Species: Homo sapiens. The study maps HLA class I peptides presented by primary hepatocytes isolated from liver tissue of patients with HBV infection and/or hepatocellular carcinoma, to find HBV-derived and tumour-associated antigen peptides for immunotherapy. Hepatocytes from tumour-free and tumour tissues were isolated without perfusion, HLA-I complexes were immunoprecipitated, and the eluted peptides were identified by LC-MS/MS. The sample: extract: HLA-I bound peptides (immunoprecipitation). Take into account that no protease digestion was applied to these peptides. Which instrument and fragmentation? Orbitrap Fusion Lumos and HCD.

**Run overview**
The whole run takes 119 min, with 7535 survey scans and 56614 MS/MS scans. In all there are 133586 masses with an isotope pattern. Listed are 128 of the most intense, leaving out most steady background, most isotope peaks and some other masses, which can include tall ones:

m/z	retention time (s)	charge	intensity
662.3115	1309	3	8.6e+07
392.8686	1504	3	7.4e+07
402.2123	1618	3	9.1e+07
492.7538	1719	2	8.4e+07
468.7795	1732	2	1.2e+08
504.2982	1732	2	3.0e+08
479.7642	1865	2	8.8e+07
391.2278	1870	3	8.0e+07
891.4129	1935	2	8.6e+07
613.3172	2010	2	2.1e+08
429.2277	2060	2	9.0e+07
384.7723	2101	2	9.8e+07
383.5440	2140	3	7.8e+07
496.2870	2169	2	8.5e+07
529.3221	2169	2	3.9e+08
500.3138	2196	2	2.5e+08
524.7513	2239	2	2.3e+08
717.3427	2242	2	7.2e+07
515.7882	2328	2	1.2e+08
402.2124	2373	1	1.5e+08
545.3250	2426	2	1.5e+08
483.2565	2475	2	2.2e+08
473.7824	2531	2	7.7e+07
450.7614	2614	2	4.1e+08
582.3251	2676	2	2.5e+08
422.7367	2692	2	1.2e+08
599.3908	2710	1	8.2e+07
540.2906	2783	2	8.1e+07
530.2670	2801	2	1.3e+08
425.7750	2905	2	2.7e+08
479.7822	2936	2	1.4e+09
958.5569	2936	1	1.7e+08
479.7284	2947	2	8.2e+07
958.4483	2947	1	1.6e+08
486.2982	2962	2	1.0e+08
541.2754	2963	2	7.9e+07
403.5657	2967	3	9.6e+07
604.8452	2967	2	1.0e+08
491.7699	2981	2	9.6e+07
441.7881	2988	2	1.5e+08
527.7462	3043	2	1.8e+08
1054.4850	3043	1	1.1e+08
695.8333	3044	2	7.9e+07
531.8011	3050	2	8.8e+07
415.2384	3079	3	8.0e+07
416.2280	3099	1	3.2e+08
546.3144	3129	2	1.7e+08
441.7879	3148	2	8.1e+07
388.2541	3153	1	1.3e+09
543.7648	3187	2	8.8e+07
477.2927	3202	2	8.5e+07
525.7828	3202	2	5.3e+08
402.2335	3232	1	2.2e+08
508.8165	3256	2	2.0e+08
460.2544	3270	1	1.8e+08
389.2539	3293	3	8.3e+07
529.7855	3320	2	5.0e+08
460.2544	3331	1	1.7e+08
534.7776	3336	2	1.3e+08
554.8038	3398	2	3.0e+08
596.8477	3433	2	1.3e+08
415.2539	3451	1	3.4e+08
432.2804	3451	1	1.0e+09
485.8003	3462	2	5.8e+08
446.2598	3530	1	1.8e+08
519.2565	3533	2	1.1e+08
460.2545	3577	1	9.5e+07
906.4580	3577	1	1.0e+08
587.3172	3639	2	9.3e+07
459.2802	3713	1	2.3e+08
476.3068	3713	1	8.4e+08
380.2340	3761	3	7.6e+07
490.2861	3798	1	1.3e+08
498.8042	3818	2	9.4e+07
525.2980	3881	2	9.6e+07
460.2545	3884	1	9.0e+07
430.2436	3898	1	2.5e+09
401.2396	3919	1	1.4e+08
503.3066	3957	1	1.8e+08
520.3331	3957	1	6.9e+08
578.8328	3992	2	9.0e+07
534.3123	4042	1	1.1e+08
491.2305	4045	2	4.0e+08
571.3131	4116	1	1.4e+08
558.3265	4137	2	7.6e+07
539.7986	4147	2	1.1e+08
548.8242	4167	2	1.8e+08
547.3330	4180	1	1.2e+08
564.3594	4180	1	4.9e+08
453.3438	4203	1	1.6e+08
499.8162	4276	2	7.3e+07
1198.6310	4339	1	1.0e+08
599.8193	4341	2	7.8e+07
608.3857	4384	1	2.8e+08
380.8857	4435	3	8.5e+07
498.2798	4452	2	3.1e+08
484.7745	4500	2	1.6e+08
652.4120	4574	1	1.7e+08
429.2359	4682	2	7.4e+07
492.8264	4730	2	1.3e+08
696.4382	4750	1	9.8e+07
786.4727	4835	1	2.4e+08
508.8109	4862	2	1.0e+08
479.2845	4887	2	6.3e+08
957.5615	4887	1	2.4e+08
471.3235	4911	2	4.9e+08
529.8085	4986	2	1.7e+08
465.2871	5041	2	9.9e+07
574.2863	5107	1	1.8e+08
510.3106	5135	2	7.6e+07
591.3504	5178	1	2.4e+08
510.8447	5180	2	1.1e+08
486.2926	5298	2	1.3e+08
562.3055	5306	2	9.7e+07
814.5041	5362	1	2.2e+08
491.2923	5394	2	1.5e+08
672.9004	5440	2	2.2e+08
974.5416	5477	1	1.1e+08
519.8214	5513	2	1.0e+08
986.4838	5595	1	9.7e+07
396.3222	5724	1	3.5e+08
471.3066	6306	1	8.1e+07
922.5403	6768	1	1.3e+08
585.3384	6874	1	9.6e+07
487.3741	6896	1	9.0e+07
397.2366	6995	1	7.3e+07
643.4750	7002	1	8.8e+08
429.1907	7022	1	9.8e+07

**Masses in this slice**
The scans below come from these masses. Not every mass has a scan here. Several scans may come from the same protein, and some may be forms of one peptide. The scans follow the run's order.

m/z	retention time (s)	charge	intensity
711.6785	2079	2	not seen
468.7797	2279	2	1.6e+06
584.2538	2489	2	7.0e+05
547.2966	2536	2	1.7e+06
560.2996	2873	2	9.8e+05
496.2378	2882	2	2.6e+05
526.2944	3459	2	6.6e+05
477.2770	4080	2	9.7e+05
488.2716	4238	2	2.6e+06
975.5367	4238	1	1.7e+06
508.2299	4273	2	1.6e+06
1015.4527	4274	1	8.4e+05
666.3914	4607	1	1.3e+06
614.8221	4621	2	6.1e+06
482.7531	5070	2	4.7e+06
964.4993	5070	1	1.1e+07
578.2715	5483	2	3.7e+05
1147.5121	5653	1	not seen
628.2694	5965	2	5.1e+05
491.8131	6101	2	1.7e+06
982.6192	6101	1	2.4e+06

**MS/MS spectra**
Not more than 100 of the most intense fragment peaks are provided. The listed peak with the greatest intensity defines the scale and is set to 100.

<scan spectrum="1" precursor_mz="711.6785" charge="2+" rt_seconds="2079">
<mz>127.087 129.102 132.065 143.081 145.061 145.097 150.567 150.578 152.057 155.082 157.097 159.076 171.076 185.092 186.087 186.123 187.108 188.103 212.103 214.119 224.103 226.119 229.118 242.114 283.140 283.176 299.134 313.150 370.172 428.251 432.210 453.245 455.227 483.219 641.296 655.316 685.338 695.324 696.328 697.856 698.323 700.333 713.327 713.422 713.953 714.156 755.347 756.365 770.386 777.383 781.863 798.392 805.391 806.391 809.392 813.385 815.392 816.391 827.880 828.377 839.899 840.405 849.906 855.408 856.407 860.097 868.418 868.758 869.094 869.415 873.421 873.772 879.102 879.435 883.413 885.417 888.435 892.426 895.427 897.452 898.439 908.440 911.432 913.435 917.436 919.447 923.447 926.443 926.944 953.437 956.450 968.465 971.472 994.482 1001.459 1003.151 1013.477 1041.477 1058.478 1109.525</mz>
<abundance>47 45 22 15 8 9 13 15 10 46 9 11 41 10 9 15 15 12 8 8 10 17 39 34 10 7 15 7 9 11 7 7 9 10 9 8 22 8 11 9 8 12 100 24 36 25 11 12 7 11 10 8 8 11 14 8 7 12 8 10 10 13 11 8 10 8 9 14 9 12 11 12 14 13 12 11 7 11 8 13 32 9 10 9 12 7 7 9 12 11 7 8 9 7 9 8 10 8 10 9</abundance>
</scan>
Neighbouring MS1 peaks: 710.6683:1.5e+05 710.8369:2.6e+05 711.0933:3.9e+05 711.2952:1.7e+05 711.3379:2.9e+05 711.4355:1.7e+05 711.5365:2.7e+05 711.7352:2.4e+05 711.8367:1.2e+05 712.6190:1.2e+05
Leading candidate: unidentified

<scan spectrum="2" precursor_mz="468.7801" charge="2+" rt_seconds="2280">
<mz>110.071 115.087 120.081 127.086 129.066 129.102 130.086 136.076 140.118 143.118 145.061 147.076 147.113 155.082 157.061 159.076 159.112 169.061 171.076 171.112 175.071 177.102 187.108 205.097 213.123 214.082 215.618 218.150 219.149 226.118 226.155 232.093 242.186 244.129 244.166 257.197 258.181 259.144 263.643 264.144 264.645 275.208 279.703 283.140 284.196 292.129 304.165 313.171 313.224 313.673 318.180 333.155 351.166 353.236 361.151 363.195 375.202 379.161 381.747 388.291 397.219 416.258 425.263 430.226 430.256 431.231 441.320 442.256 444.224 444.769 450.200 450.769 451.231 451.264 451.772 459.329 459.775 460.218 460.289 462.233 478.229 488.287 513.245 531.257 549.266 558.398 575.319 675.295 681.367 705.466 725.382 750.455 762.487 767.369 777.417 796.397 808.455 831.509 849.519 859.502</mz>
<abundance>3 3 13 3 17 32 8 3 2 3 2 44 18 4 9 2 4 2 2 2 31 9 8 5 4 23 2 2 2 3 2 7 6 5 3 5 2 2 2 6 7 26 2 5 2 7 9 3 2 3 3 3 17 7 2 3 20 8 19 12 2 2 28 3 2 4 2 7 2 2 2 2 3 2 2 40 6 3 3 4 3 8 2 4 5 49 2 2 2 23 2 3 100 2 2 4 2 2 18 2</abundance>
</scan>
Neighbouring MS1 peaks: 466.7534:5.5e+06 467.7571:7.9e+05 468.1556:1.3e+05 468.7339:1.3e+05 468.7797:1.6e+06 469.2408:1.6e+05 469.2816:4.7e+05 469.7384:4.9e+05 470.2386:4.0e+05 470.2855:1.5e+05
Leading candidate: SSGFVAIKK
Match confidence: 0.99
Source protein: SH3 domain-binding glutamic acid-rich-like protein 2 (SH3BGRL2, Q9UJC5)
Assigned peaks: imm F 120.081 | y1-H2O 129.102 | y1-NH3 130.086 | internal VA-CO 143.118 | internal SG 145.061 | a2 147.076 | y1 147.113 | b2-H2O 157.061 | internal VA 171.112 | b2 175.071 | internal GF-CO 177.102 | internal GF 205.097 | b3-H2O 214.082 | b3 232.093 | internal IK 242.186 | y2-H2O 257.197 | y2-NH3 258.181 | y2 275.208 | y5^2 279.703 | internal VAI 284.196 | internal SGF 292.129 | internal GFV 304.165 | internal AIK 313.224 | internal FVA 318.180 | a4 351.166 | y6^2 353.236 | b4-H2O 361.151 | internal GFVA 375.202 | b4 379.161 | y7^2 381.747 | y3 388.291 | y8-H2O^2 416.258 | y8^2 425.263 | y4-H2O 441.320 | y4 459.329 | p-H2O^2 459.775 | b5-H2O 460.218 | b5 478.229 | b6-H2O 531.257 | b6 549.266 | y5 558.398 | y6 705.466 | y7 762.487 | y8-H2O 831.509 | y8 849.519

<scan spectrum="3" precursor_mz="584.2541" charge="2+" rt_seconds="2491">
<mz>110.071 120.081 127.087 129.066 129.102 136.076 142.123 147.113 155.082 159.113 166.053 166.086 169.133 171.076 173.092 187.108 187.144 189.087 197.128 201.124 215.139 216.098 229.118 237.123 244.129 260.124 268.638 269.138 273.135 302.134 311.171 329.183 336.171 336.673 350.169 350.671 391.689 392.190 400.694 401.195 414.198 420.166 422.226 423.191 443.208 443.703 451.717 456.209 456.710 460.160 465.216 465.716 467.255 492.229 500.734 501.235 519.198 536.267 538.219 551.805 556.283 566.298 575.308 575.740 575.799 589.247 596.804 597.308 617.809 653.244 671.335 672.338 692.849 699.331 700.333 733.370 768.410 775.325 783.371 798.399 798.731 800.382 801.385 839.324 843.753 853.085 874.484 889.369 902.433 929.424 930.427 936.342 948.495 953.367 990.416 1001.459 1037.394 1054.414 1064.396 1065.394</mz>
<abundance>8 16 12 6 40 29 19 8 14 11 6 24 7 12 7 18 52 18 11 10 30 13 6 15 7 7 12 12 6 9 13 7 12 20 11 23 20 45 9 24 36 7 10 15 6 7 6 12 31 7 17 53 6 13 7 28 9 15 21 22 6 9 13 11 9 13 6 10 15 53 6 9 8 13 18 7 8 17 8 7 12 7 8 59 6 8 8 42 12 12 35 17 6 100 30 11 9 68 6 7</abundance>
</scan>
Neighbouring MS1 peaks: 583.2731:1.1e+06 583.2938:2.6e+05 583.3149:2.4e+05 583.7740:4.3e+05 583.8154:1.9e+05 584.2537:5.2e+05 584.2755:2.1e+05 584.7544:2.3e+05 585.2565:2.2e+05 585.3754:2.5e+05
Leading candidate: ITNWDDM(+15.99)EK
Match confidence: 0.99
Source protein: POTE ankyrin domain family member F (POTEF, A5A3E0) (or a close relative)
Assigned peaks: y1-H2O 129.102 | y1 147.113 | a2 187.144 | b2-H2O 197.128 | b2 215.139 | b3-H2O 311.171 | b3 329.183 | y6^2 420.166 | y3 423.191 | y8-NH3^2 519.198 | y4 538.219 | p-NH3^2 575.740 | y5-CH4SO 589.247 | y5 653.244 | y6-CH4SO 775.325 | y6 839.324 | y7-CH4SO 889.369 | y7-NH3 936.342 | y7 953.367 | y8-CH4SO 990.416 | y8-NH3 1037.394 | y8 1054.414

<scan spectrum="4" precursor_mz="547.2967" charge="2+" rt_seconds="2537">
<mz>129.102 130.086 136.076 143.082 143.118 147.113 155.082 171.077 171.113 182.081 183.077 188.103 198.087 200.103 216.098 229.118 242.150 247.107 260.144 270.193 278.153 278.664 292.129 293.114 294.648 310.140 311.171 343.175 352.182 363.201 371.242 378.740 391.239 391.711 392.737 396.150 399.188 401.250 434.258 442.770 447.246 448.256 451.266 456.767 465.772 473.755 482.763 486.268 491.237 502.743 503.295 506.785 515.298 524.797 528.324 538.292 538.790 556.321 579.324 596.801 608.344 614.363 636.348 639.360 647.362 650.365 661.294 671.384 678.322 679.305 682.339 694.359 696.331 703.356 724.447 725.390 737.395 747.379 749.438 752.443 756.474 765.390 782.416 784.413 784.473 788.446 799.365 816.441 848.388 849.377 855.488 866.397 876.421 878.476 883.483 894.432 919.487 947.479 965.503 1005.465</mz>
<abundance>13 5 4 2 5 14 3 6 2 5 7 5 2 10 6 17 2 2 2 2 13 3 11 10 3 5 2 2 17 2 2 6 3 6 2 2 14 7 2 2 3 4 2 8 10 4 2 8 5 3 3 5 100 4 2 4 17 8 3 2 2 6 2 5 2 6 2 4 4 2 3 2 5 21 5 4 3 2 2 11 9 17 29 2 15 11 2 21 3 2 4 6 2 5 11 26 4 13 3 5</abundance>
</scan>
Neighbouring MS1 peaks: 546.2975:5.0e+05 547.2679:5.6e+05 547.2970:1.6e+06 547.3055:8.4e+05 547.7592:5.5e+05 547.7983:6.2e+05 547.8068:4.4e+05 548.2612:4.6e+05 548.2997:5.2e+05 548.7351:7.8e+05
Leading candidate: RTQGLM(+15.99)IMK
Match confidence: 0.95
Source protein: Receptor-interacting serine/threonine-protein kinase 1 (RIPK1, Q13546)
Assigned peaks: y1-H2O 129.102 | y1-NH3 130.086 | y1 147.113 | y2-H2O 260.144 | y2 278.153 | b5^2 278.664 | b6-H2O^2 343.175 | b6^2 352.182 | y3 391.239 | p-CH4SO^2 515.298 | a5 528.324 | p-H2O^2 538.292 | b5 556.321 | b6-CH4SO 639.360 | b6 703.356 | b7-CH4SO 752.443 | a7 788.446 | b7 816.441 | b8-CH4SO 883.483 | a8 919.487 | b8 947.479
Another precursor seems to contribute: RITDKGLQY, charge 2, m/z 547.30; its peaks: y1 182.081 | b2 270.193 | y2 310.140 | b3 371.242 | b4 486.268 | y5 608.344 | b5 614.363 | b6 671.384 | b7 784.473

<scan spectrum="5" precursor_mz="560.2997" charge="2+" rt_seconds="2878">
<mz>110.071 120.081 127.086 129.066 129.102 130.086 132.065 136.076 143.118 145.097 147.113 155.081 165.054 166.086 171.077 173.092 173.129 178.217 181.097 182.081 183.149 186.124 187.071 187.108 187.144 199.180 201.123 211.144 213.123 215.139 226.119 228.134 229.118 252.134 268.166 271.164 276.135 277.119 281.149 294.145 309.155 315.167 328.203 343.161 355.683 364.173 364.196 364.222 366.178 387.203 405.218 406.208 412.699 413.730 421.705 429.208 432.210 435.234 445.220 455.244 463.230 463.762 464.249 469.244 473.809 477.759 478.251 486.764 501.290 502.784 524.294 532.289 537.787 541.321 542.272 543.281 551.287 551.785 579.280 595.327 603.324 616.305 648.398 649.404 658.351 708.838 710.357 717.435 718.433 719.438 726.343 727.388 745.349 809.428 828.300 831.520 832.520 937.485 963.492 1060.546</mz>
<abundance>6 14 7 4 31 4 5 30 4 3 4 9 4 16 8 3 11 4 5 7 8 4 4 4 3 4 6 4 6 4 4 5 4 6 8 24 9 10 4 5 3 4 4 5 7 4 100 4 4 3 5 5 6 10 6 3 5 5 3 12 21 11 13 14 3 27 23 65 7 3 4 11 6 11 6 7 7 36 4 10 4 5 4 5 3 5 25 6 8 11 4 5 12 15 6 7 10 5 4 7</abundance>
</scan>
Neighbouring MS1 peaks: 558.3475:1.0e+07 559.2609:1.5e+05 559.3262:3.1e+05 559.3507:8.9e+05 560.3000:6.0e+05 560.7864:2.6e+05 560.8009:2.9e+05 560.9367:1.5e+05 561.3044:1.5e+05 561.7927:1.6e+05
Leading candidate: RLRDADVQF
Match confidence: 0.99
Source protein: Nicotinate phosphoribosyltransferase (NAPRT, Q6XQN6)
Assigned peaks: imm F 120.081 | y1 166.086 | b4^2 271.164 | y2-H2O 276.135 | y2-NH3 277.119 | y2 294.145 | internal DVQ 343.161 | b6-NH3^2 355.683 | b6^2 364.196 | b7-NH3^2 405.218 | b7^2 413.730 | b8-NH3^2 469.244 | b8^2 477.759 | b4-NH3 524.294 | b4 541.321 | p-NH3^2 551.785 | y5 579.280 | b5-NH3 595.327 | b6-NH3 710.357 | b6 727.388 | b7-NH3 809.428 | b8-NH3 937.485 | y8 963.492

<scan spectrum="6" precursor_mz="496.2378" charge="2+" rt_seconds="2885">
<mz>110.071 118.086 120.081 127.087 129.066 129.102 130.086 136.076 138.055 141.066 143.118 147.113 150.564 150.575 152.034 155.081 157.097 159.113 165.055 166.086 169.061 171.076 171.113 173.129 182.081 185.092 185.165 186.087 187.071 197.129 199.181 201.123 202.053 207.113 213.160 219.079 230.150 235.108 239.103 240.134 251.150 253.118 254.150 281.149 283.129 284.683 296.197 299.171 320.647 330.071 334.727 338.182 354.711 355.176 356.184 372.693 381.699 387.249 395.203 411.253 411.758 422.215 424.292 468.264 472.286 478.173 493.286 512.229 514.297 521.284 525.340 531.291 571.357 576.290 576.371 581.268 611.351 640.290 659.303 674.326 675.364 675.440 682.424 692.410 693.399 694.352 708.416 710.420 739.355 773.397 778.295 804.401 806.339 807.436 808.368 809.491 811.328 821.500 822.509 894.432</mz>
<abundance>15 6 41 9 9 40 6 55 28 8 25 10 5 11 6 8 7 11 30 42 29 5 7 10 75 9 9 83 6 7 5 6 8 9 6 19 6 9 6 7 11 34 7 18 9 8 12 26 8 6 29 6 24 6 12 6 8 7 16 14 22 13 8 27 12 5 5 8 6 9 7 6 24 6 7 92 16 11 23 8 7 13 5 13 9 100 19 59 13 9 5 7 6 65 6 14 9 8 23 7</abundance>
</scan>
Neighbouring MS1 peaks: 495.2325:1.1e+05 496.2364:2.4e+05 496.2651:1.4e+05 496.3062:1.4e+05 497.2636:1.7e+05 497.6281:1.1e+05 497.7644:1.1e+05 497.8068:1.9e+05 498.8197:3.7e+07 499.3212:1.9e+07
Leading candidate: AM(+15.99)VGHQVSF
Match confidence: 0.90
Source protein: Gem-associated protein 7 (GEMIN7, Q9H840)
Assigned peaks: imm H 110.071 | imm F 120.081 | b2-CH4SO 155.081 | y1 166.086 | b2 219.079 | y2-H2O 235.108 | y2 253.118 | b3-CH4SO 254.150 | b6^2 320.647 | b5 512.229 | b6-CH4SO 576.290 | b6 640.290 | y6 674.326 | b7 739.355 | y7 773.397

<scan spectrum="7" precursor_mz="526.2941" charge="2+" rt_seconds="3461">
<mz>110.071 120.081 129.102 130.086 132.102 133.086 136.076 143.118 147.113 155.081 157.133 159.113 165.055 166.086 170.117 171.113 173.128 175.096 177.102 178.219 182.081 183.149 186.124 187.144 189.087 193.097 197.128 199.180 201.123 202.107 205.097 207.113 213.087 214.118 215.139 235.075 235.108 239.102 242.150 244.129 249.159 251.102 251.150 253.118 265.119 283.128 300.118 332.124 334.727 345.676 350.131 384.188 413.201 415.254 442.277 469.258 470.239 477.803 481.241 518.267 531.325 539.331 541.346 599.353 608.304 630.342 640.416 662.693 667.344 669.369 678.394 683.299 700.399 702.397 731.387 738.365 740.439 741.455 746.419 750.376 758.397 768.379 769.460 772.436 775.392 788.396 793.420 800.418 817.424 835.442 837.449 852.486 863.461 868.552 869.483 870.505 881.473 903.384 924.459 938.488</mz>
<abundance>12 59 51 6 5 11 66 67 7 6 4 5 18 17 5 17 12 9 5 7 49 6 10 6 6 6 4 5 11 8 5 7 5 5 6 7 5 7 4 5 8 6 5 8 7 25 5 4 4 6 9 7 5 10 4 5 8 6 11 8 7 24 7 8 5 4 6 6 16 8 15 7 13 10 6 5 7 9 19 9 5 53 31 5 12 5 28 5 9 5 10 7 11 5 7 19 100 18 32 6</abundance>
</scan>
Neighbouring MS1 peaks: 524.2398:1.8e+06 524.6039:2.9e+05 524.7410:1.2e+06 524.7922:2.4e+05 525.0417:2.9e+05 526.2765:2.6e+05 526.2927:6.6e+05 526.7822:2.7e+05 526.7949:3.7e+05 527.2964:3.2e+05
Leading candidate: GIITRVETY
Match confidence: 0.99
Source protein: Structural maintenance of chromosomes protein 3 (SMC3, Q9UQE7)
Assigned peaks: imm Y 136.076 | a2 143.118 | b2 171.113 | y1 182.081 | y2-H2O 265.119 | y2 283.128 | b5 541.346 | b6 640.416 | y5 667.344 | y6-H2O 750.376 | b7 769.460 | b8-H2O 852.486 | y7-H2O 863.461 | b8 870.505 | y7 881.473

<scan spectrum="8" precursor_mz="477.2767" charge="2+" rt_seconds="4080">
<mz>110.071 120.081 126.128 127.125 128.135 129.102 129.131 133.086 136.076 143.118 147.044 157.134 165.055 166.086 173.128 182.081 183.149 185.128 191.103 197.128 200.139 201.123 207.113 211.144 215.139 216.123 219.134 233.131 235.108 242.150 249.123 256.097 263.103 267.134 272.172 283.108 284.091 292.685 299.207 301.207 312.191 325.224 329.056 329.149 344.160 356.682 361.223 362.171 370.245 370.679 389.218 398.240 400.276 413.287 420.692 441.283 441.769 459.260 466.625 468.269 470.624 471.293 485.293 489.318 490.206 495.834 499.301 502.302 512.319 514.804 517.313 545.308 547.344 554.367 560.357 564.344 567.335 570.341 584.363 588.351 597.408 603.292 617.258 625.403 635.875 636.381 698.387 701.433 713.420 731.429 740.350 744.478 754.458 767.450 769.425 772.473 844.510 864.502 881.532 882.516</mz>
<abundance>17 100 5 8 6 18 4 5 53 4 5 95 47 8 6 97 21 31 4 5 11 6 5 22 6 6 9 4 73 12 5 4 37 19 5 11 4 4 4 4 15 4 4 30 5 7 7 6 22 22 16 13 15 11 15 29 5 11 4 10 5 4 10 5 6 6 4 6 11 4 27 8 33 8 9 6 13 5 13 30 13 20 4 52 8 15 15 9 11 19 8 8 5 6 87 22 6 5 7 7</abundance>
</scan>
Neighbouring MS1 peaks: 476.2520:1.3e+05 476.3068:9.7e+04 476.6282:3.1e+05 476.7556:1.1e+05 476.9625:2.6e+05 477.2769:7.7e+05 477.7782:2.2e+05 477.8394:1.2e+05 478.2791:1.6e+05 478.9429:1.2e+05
Leading candidate: ALAKAGLFY
Match confidence: 0.99
Source protein: Baculoviral IAP repeat-containing protein 1 (NAIP, Q13075)
Assigned peaks: imm F 120.081 | imm Y 136.076 | a2 157.134 | y1 182.081 | b2 185.128 | internal AGL 242.150 | y2 329.149 | internal KAGL 370.245 | internal AGLF 389.218 | p-H2O^2 468.269 | b6 512.319 | a7 597.408 | b7 625.403 | y6 698.387 | a8 744.478 | b8-H2O 754.458 | y7 769.425 | b8 772.473 | y8 882.516

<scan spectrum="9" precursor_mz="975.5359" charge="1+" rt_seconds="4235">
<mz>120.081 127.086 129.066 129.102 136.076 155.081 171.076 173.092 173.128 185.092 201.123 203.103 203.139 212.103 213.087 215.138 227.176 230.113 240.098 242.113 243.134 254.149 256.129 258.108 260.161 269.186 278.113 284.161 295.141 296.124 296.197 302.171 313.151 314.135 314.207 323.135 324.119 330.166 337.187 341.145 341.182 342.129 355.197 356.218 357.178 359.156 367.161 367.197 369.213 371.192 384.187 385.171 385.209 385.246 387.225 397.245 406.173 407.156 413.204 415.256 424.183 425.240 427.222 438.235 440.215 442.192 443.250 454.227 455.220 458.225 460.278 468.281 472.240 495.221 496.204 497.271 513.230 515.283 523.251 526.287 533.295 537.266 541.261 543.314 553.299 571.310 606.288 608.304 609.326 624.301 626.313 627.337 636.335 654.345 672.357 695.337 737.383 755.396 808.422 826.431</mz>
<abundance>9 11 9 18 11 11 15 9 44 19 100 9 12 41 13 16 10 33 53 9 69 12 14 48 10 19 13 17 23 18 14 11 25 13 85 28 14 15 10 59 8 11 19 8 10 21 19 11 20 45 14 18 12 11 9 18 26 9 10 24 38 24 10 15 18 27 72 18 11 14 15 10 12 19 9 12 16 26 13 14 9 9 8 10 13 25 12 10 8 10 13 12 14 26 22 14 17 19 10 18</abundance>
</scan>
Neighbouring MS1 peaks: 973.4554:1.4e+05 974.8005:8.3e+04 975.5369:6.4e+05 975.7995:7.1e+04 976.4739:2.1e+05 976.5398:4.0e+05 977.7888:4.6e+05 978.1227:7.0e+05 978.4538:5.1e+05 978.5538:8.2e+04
Leading candidate: SLIEQTTAL
Match confidence: 0.99
Source protein: FGFR1 oncogene partner 2 (FGFR1OP2, Q9NVK5)
Assigned peaks: a2 173.128 | b2 201.123 | y2 203.139 | b3 314.207 | internal EQT-H2O 341.145 | internal LIE 356.218 | internal EQT 359.156 | internal IEQ 371.192 | y4-H2O 387.225 | a4 415.256 | b4-H2O 425.240 | b4 443.250 | internal IEQT 472.240 | y5-H2O 515.283 | y5 533.295 | a5 543.314 | b5-H2O 553.299 | b5 571.310 | b6-H2O 654.345 | b6 672.357 | b7-H2O 755.396 | b8-H2O 826.431

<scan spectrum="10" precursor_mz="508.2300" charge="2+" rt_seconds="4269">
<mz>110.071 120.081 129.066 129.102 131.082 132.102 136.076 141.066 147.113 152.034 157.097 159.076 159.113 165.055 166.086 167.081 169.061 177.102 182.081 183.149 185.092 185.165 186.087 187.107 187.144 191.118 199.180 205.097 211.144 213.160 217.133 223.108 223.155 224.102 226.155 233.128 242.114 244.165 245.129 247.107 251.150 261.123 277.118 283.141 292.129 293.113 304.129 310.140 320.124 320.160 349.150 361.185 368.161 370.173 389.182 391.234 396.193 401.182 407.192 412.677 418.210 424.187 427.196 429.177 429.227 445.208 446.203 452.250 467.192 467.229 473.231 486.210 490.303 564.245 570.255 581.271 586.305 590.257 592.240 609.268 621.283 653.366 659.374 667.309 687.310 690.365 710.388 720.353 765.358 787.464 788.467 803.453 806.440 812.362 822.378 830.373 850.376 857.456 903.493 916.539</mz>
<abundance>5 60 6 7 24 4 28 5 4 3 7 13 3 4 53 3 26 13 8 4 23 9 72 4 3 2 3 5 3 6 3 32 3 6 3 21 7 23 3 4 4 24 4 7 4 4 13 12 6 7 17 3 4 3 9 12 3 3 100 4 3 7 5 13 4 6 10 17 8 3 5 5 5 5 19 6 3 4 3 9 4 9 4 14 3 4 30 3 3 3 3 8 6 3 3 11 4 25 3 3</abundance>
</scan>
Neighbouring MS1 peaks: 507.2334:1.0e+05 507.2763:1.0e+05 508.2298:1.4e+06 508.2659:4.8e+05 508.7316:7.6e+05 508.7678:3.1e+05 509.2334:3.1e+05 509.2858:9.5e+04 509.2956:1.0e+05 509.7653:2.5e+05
Leading candidate: GQYPYPSGF
Match confidence: 0.99
Source protein: Annexin A7 (ANXA7, P20073)
Assigned peaks: imm F 120.081 | imm Y 136.076 | internal PS-CO 157.097 | y1 166.086 | internal PS-H2O 167.081 | b2-NH3 169.061 | internal PS 185.092 | b2 186.087 | y2-H2O 205.097 | y2 223.108 | internal PSG-H2O 224.102 | internal YP-CO 233.128 | internal PSG 242.114 | internal YP 261.123 | y3-H2O 292.129 | y3 310.140 | b3 349.150 | y4-H2O 389.182 | y4 407.192 | a4 418.210 | internal YPY 424.187 | b4-NH3 429.177 | internal PYPS 445.208 | b4 446.203 | y5 570.255 | a5 581.271 | b5-NH3 592.240 | b5 609.268 | y6 667.309 | y7-H2O 812.362 | a8 822.378 | y7 830.373 | b8 850.376
Another precursor seems to contribute: SAFGYVFPK, charge 2, m/z 508.27; its peaks: y1 147.113 | b2 159.076 | y2 244.165 | y3 391.234 | y4 490.303 | y5 653.366 | y6 710.388 | y7 857.456

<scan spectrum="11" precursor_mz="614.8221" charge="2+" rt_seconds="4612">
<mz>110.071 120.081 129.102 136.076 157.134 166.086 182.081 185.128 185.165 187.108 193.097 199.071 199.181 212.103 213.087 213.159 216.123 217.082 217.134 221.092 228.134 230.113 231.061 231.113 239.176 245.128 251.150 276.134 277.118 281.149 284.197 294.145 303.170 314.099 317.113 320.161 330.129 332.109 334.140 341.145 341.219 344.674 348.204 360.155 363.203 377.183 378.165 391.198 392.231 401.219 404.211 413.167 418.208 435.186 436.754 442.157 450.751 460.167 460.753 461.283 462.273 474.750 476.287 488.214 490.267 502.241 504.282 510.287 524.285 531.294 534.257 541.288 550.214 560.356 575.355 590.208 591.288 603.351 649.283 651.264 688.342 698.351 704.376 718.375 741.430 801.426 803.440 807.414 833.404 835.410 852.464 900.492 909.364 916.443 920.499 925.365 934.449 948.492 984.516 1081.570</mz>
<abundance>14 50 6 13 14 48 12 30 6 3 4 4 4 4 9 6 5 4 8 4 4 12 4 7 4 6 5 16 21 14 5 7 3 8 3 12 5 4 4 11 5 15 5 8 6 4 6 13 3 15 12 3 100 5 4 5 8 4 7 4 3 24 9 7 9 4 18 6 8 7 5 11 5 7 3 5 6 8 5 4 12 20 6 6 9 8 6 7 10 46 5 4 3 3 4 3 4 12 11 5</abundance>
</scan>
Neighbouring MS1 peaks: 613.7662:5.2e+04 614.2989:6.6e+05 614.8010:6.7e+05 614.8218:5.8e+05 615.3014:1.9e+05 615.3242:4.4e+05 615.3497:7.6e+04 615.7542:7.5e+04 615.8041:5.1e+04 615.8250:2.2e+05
Leading candidate: FPDQPIHIVY
Match confidence: 0.99
Source protein: [Pyruvate dehydrogenase (acetyl-transferring)] kinase isozyme 4, mitochondrial (PDK4, Q16654)
Assigned peaks: imm H 110.071 | imm F 120.081 | imm Y 136.076 | y1 182.081 | internal IV-CO 185.165 | internal PD 213.087 | internal IV 213.159 | a2 217.134 | b2 245.128 | internal IH 251.150 | y2 281.149 | internal PDQ 341.145 | internal PIH 348.204 | b3 360.155 | b7^2 418.208 | internal PIHI 461.283 | b8^2 474.750 | b4 488.214 | b9^2 524.285 | y4 531.294 | y9^2 541.288 | internal PIHIV 560.356 | internal PDQPIH 688.342 | b6 698.351 | y6 741.430 | a7 807.414 | b7 835.410 | y7-NH3 852.464 | a8 920.499 | b8 948.492 | y8 984.516 | y9 1081.570

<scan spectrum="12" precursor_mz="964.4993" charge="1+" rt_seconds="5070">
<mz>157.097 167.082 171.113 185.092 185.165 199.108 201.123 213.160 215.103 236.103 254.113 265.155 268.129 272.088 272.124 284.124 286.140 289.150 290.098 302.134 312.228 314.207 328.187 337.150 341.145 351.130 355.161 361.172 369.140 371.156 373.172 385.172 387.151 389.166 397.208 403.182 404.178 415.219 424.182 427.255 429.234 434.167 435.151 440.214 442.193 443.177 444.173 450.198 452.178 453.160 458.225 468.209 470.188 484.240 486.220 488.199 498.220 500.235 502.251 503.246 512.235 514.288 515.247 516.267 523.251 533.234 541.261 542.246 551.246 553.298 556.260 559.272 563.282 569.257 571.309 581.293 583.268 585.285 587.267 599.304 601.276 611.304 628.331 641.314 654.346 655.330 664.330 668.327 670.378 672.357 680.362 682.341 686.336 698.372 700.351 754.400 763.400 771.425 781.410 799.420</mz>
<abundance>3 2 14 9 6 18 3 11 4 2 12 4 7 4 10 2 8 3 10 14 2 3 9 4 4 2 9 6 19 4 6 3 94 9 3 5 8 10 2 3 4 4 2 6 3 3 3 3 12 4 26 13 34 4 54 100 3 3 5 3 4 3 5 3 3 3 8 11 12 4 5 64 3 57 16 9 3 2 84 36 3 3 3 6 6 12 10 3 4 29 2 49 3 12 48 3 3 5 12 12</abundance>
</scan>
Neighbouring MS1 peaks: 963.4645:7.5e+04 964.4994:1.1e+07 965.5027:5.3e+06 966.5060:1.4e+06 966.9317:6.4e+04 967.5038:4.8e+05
Leading candidate: TPSSDVLVF
Match confidence: 0.99
Source protein: Histone-binding protein RBBP4 (RBBP4, Q09028) (or a close relative)
Assigned peaks: a2 171.113 | b2 199.108 | internal PSS-H2O 254.113 | y2 265.155 | internal SSD-H2O 272.088 | internal PSS 272.124 | internal SDV-H2O 284.124 | b3 286.140 | internal SSD 290.098 | internal SDV 302.134 | internal VLV 312.228 | internal DVL 328.187 | b4-H2O 355.161 | b4 373.172 | internal PSSD 387.151 | internal SSDV 389.166 | internal SDVL 415.219 | internal DVLV 427.255 | b5-H2O 470.188 | internal PSSDV 486.220 | b5 488.199 | a6 559.272 | b6-H2O 569.257 | b6 587.267 | internal PSSDVL 599.304 | a7 672.357 | b7-H2O 682.341 | b7 700.351 | a8 771.425 | b8-H2O 781.410 | b8 799.420

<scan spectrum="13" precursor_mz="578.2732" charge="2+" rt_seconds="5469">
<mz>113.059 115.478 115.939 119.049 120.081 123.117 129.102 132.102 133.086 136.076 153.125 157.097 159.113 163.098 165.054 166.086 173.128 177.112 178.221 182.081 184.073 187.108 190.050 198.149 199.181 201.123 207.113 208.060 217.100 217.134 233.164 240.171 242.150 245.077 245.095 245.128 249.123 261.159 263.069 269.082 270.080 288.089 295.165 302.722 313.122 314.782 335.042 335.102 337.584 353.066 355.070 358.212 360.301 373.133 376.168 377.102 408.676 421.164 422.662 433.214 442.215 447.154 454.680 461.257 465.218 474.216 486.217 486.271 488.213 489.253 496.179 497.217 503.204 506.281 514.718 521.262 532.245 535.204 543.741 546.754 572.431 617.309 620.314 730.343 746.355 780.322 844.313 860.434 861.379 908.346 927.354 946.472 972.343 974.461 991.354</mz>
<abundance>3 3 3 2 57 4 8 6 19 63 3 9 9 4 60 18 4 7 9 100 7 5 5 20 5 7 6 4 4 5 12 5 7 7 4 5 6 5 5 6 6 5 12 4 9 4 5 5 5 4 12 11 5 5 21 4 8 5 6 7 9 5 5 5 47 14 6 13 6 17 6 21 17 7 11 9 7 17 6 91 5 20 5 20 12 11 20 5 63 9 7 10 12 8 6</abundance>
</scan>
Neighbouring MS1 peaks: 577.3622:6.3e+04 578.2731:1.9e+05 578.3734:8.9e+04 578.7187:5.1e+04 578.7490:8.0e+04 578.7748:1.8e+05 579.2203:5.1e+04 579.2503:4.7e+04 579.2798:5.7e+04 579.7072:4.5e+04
Leading candidate: MPFLQEDLY
Match confidence: 0.99
Source protein: Supervillin (SVIL, O95425)
Assigned peaks: imm F 120.081 | imm Y 136.076 | y1 182.081 | y2 295.165 | internal PFL 358.212 | internal QED 373.133 | b3 376.168 | a4 461.257 | internal LQED 486.217 | internal PFLQ 486.271 | b4 489.253 | b5 617.309 | internal PFLQED 730.343 | b6 746.355 | b7 861.379 | a8 946.472 | b8 974.461

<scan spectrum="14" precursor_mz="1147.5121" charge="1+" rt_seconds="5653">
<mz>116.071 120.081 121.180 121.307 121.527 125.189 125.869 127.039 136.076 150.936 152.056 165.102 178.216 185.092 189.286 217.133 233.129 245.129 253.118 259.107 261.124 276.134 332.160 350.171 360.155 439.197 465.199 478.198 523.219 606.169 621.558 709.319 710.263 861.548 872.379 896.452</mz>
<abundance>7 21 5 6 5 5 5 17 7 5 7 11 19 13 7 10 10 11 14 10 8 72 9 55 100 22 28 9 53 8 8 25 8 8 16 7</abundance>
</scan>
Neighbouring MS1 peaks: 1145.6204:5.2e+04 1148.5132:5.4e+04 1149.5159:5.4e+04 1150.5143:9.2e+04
Leading candidate: FQYPFDPSF
Match confidence: 0.99
Source protein: Baculoviral IAP repeat-containing protein 1 (NAIP, Q13075)
Assigned peaks: imm F 120.081 | imm Y 136.076 | internal PS 185.092 | internal PF-CO 217.133 | internal YP-CO 233.129 | internal PF 245.129 | y2 253.118 | internal YP 261.124 | b2 276.134 | y3-H2O 332.160 | y3 350.171 | internal PFD 360.155 | b3 439.197 | y4 465.199 | internal YPFD 523.219 | y6 709.319 | y7 872.379

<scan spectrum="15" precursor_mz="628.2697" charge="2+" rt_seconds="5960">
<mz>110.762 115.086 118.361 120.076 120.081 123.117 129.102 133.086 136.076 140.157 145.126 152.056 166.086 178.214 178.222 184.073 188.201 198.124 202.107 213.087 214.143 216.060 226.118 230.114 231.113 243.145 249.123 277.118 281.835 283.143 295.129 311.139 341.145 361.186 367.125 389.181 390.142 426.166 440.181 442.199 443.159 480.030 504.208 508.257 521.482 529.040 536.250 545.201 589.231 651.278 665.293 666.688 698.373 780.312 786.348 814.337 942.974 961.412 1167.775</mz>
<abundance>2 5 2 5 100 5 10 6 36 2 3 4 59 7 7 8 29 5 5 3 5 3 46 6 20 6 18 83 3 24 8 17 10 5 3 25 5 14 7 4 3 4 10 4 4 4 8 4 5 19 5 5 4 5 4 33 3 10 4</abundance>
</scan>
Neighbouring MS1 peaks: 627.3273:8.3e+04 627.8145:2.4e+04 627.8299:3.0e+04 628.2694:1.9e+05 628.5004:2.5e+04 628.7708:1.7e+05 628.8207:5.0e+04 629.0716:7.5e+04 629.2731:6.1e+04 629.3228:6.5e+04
Leading candidate: YFDPQYFEF
Match confidence: 0.99
Source protein: Eukaryotic translation initiation factor 3 subunit I (EIF3I, Q13347)
Assigned peaks: imm F 120.081 | imm Y 136.076 | y1 166.086 | internal PQ-CO 198.124 | internal DP 213.087 | internal PQ 226.118 | y2-H2O 277.118 | a2 283.143 | y2 295.129 | b2 311.139 | internal DPQ 341.145 | internal PQY 389.181 | b3 426.166 | internal YFE 440.181 | y3 442.199 | internal DPQY 504.208 | internal PQYF 536.250 | b5 651.278 | internal PQYFE 665.293 | a6 786.348 | b6 814.337 | b7 961.412

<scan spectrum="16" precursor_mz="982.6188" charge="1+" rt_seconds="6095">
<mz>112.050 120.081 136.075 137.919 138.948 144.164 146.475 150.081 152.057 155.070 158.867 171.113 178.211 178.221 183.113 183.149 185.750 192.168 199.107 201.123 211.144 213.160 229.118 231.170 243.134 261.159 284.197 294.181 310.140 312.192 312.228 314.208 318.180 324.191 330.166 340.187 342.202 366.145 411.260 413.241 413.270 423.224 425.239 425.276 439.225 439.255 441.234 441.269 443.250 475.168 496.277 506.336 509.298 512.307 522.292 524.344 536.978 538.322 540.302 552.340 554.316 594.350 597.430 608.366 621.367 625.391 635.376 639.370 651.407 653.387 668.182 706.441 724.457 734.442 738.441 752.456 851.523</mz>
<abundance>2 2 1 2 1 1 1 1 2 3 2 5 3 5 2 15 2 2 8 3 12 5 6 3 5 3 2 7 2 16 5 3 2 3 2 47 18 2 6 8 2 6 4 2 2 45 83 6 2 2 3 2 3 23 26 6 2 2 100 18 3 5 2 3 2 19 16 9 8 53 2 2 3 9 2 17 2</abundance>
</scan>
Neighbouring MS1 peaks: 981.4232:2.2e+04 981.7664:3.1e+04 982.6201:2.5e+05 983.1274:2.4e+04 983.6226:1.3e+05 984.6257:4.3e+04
Leading candidate: TPIEVIVVL
Match confidence: 0.99
Source protein: [Pyruvate dehydrogenase (acetyl-transferring)] kinase isozyme 4, mitochondrial (PDK4, Q16654)
Assigned peaks: a2 171.113 | internal PI-CO 183.149 | b2 199.107 | internal EV-CO 201.123 | internal PI 211.144 | y2-H2O 213.160 | internal EV 229.118 | y2 231.170 | internal IE 243.134 | a3 284.197 | b3 312.192 | y3-H2O 312.228 | internal IEV-H2O 324.191 | internal PIE 340.187 | internal IEV 342.202 | a4 413.241 | b4-H2O 423.224 | internal PIEV 439.255 | b4 441.234 | internal EVIV 441.269 | a5 512.307 | b5-H2O 522.292 | b5 540.302 | internal PIEVI 552.340 | a6 625.391 | b6-H2O 635.376 | internal PIEVIV 651.407 | b6 653.387 | a7 724.457 | b7-H2O 734.442 | b7 752.456 | b8 851.523

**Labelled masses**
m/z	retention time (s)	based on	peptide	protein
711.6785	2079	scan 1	no label	-
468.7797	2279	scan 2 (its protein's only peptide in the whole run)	SSGFVAIKK	SH3BGRL2 (rests on one peptide)
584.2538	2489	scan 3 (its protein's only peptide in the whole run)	ITNWDDM(+15.99)EK	POTEF (or a close relative) (rests on one peptide)
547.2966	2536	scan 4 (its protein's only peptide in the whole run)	RTQGLM(+15.99)IMK	RIPK1 (rests on one peptide)
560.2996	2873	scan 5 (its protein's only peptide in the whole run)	RLRDADVQF	NAPRT (rests on one peptide)
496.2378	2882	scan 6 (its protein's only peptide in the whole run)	AM(+15.99)VGHQVSF	GEMIN7 (rests on one peptide)
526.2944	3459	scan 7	GIITRVETY	SMC3
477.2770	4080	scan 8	ALAKAGLFY	NAIP
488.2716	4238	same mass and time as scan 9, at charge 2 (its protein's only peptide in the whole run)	SLIEQTTAL	FGFR1OP2 (rests on one peptide)
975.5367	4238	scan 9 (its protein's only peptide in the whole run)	SLIEQTTAL	FGFR1OP2 (rests on one peptide)
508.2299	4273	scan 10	GQYPYPSGF	ANXA7
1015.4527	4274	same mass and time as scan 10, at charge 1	GQYPYPSGF	ANXA7
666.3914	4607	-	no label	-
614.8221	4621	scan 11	FPDQPIHIVY	PDK4
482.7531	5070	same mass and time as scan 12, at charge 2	TPSSDVLVF	RBBP4 (or a close relative)
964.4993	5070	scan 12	TPSSDVLVF	RBBP4 (or a close relative)
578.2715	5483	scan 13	MPFLQEDLY	SVIL
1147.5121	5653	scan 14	FQYPFDPSF	NAIP
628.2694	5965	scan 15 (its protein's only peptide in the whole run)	YFDPQYFEF	EIF3I (rests on one peptide)
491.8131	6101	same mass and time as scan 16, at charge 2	TPIEVIVVL	PDK4
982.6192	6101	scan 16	TPIEVIVVL	PDK4

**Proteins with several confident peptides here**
- Scans 8 and 14: 2 peptides of Baculoviral IAP repeat-containing protein 1 (NAIP, Q13075). These scans cover residues 298-306 and 653-661 of its 1403 residues.
- Scans 11 and 16: 2 peptides of [Pyruvate dehydrogenase (acetyl-transferring)] kinase isozyme 4, mitochondrial (PDK4, Q16654). These scans cover residues 234-243 and 274-282 of its 411 residues.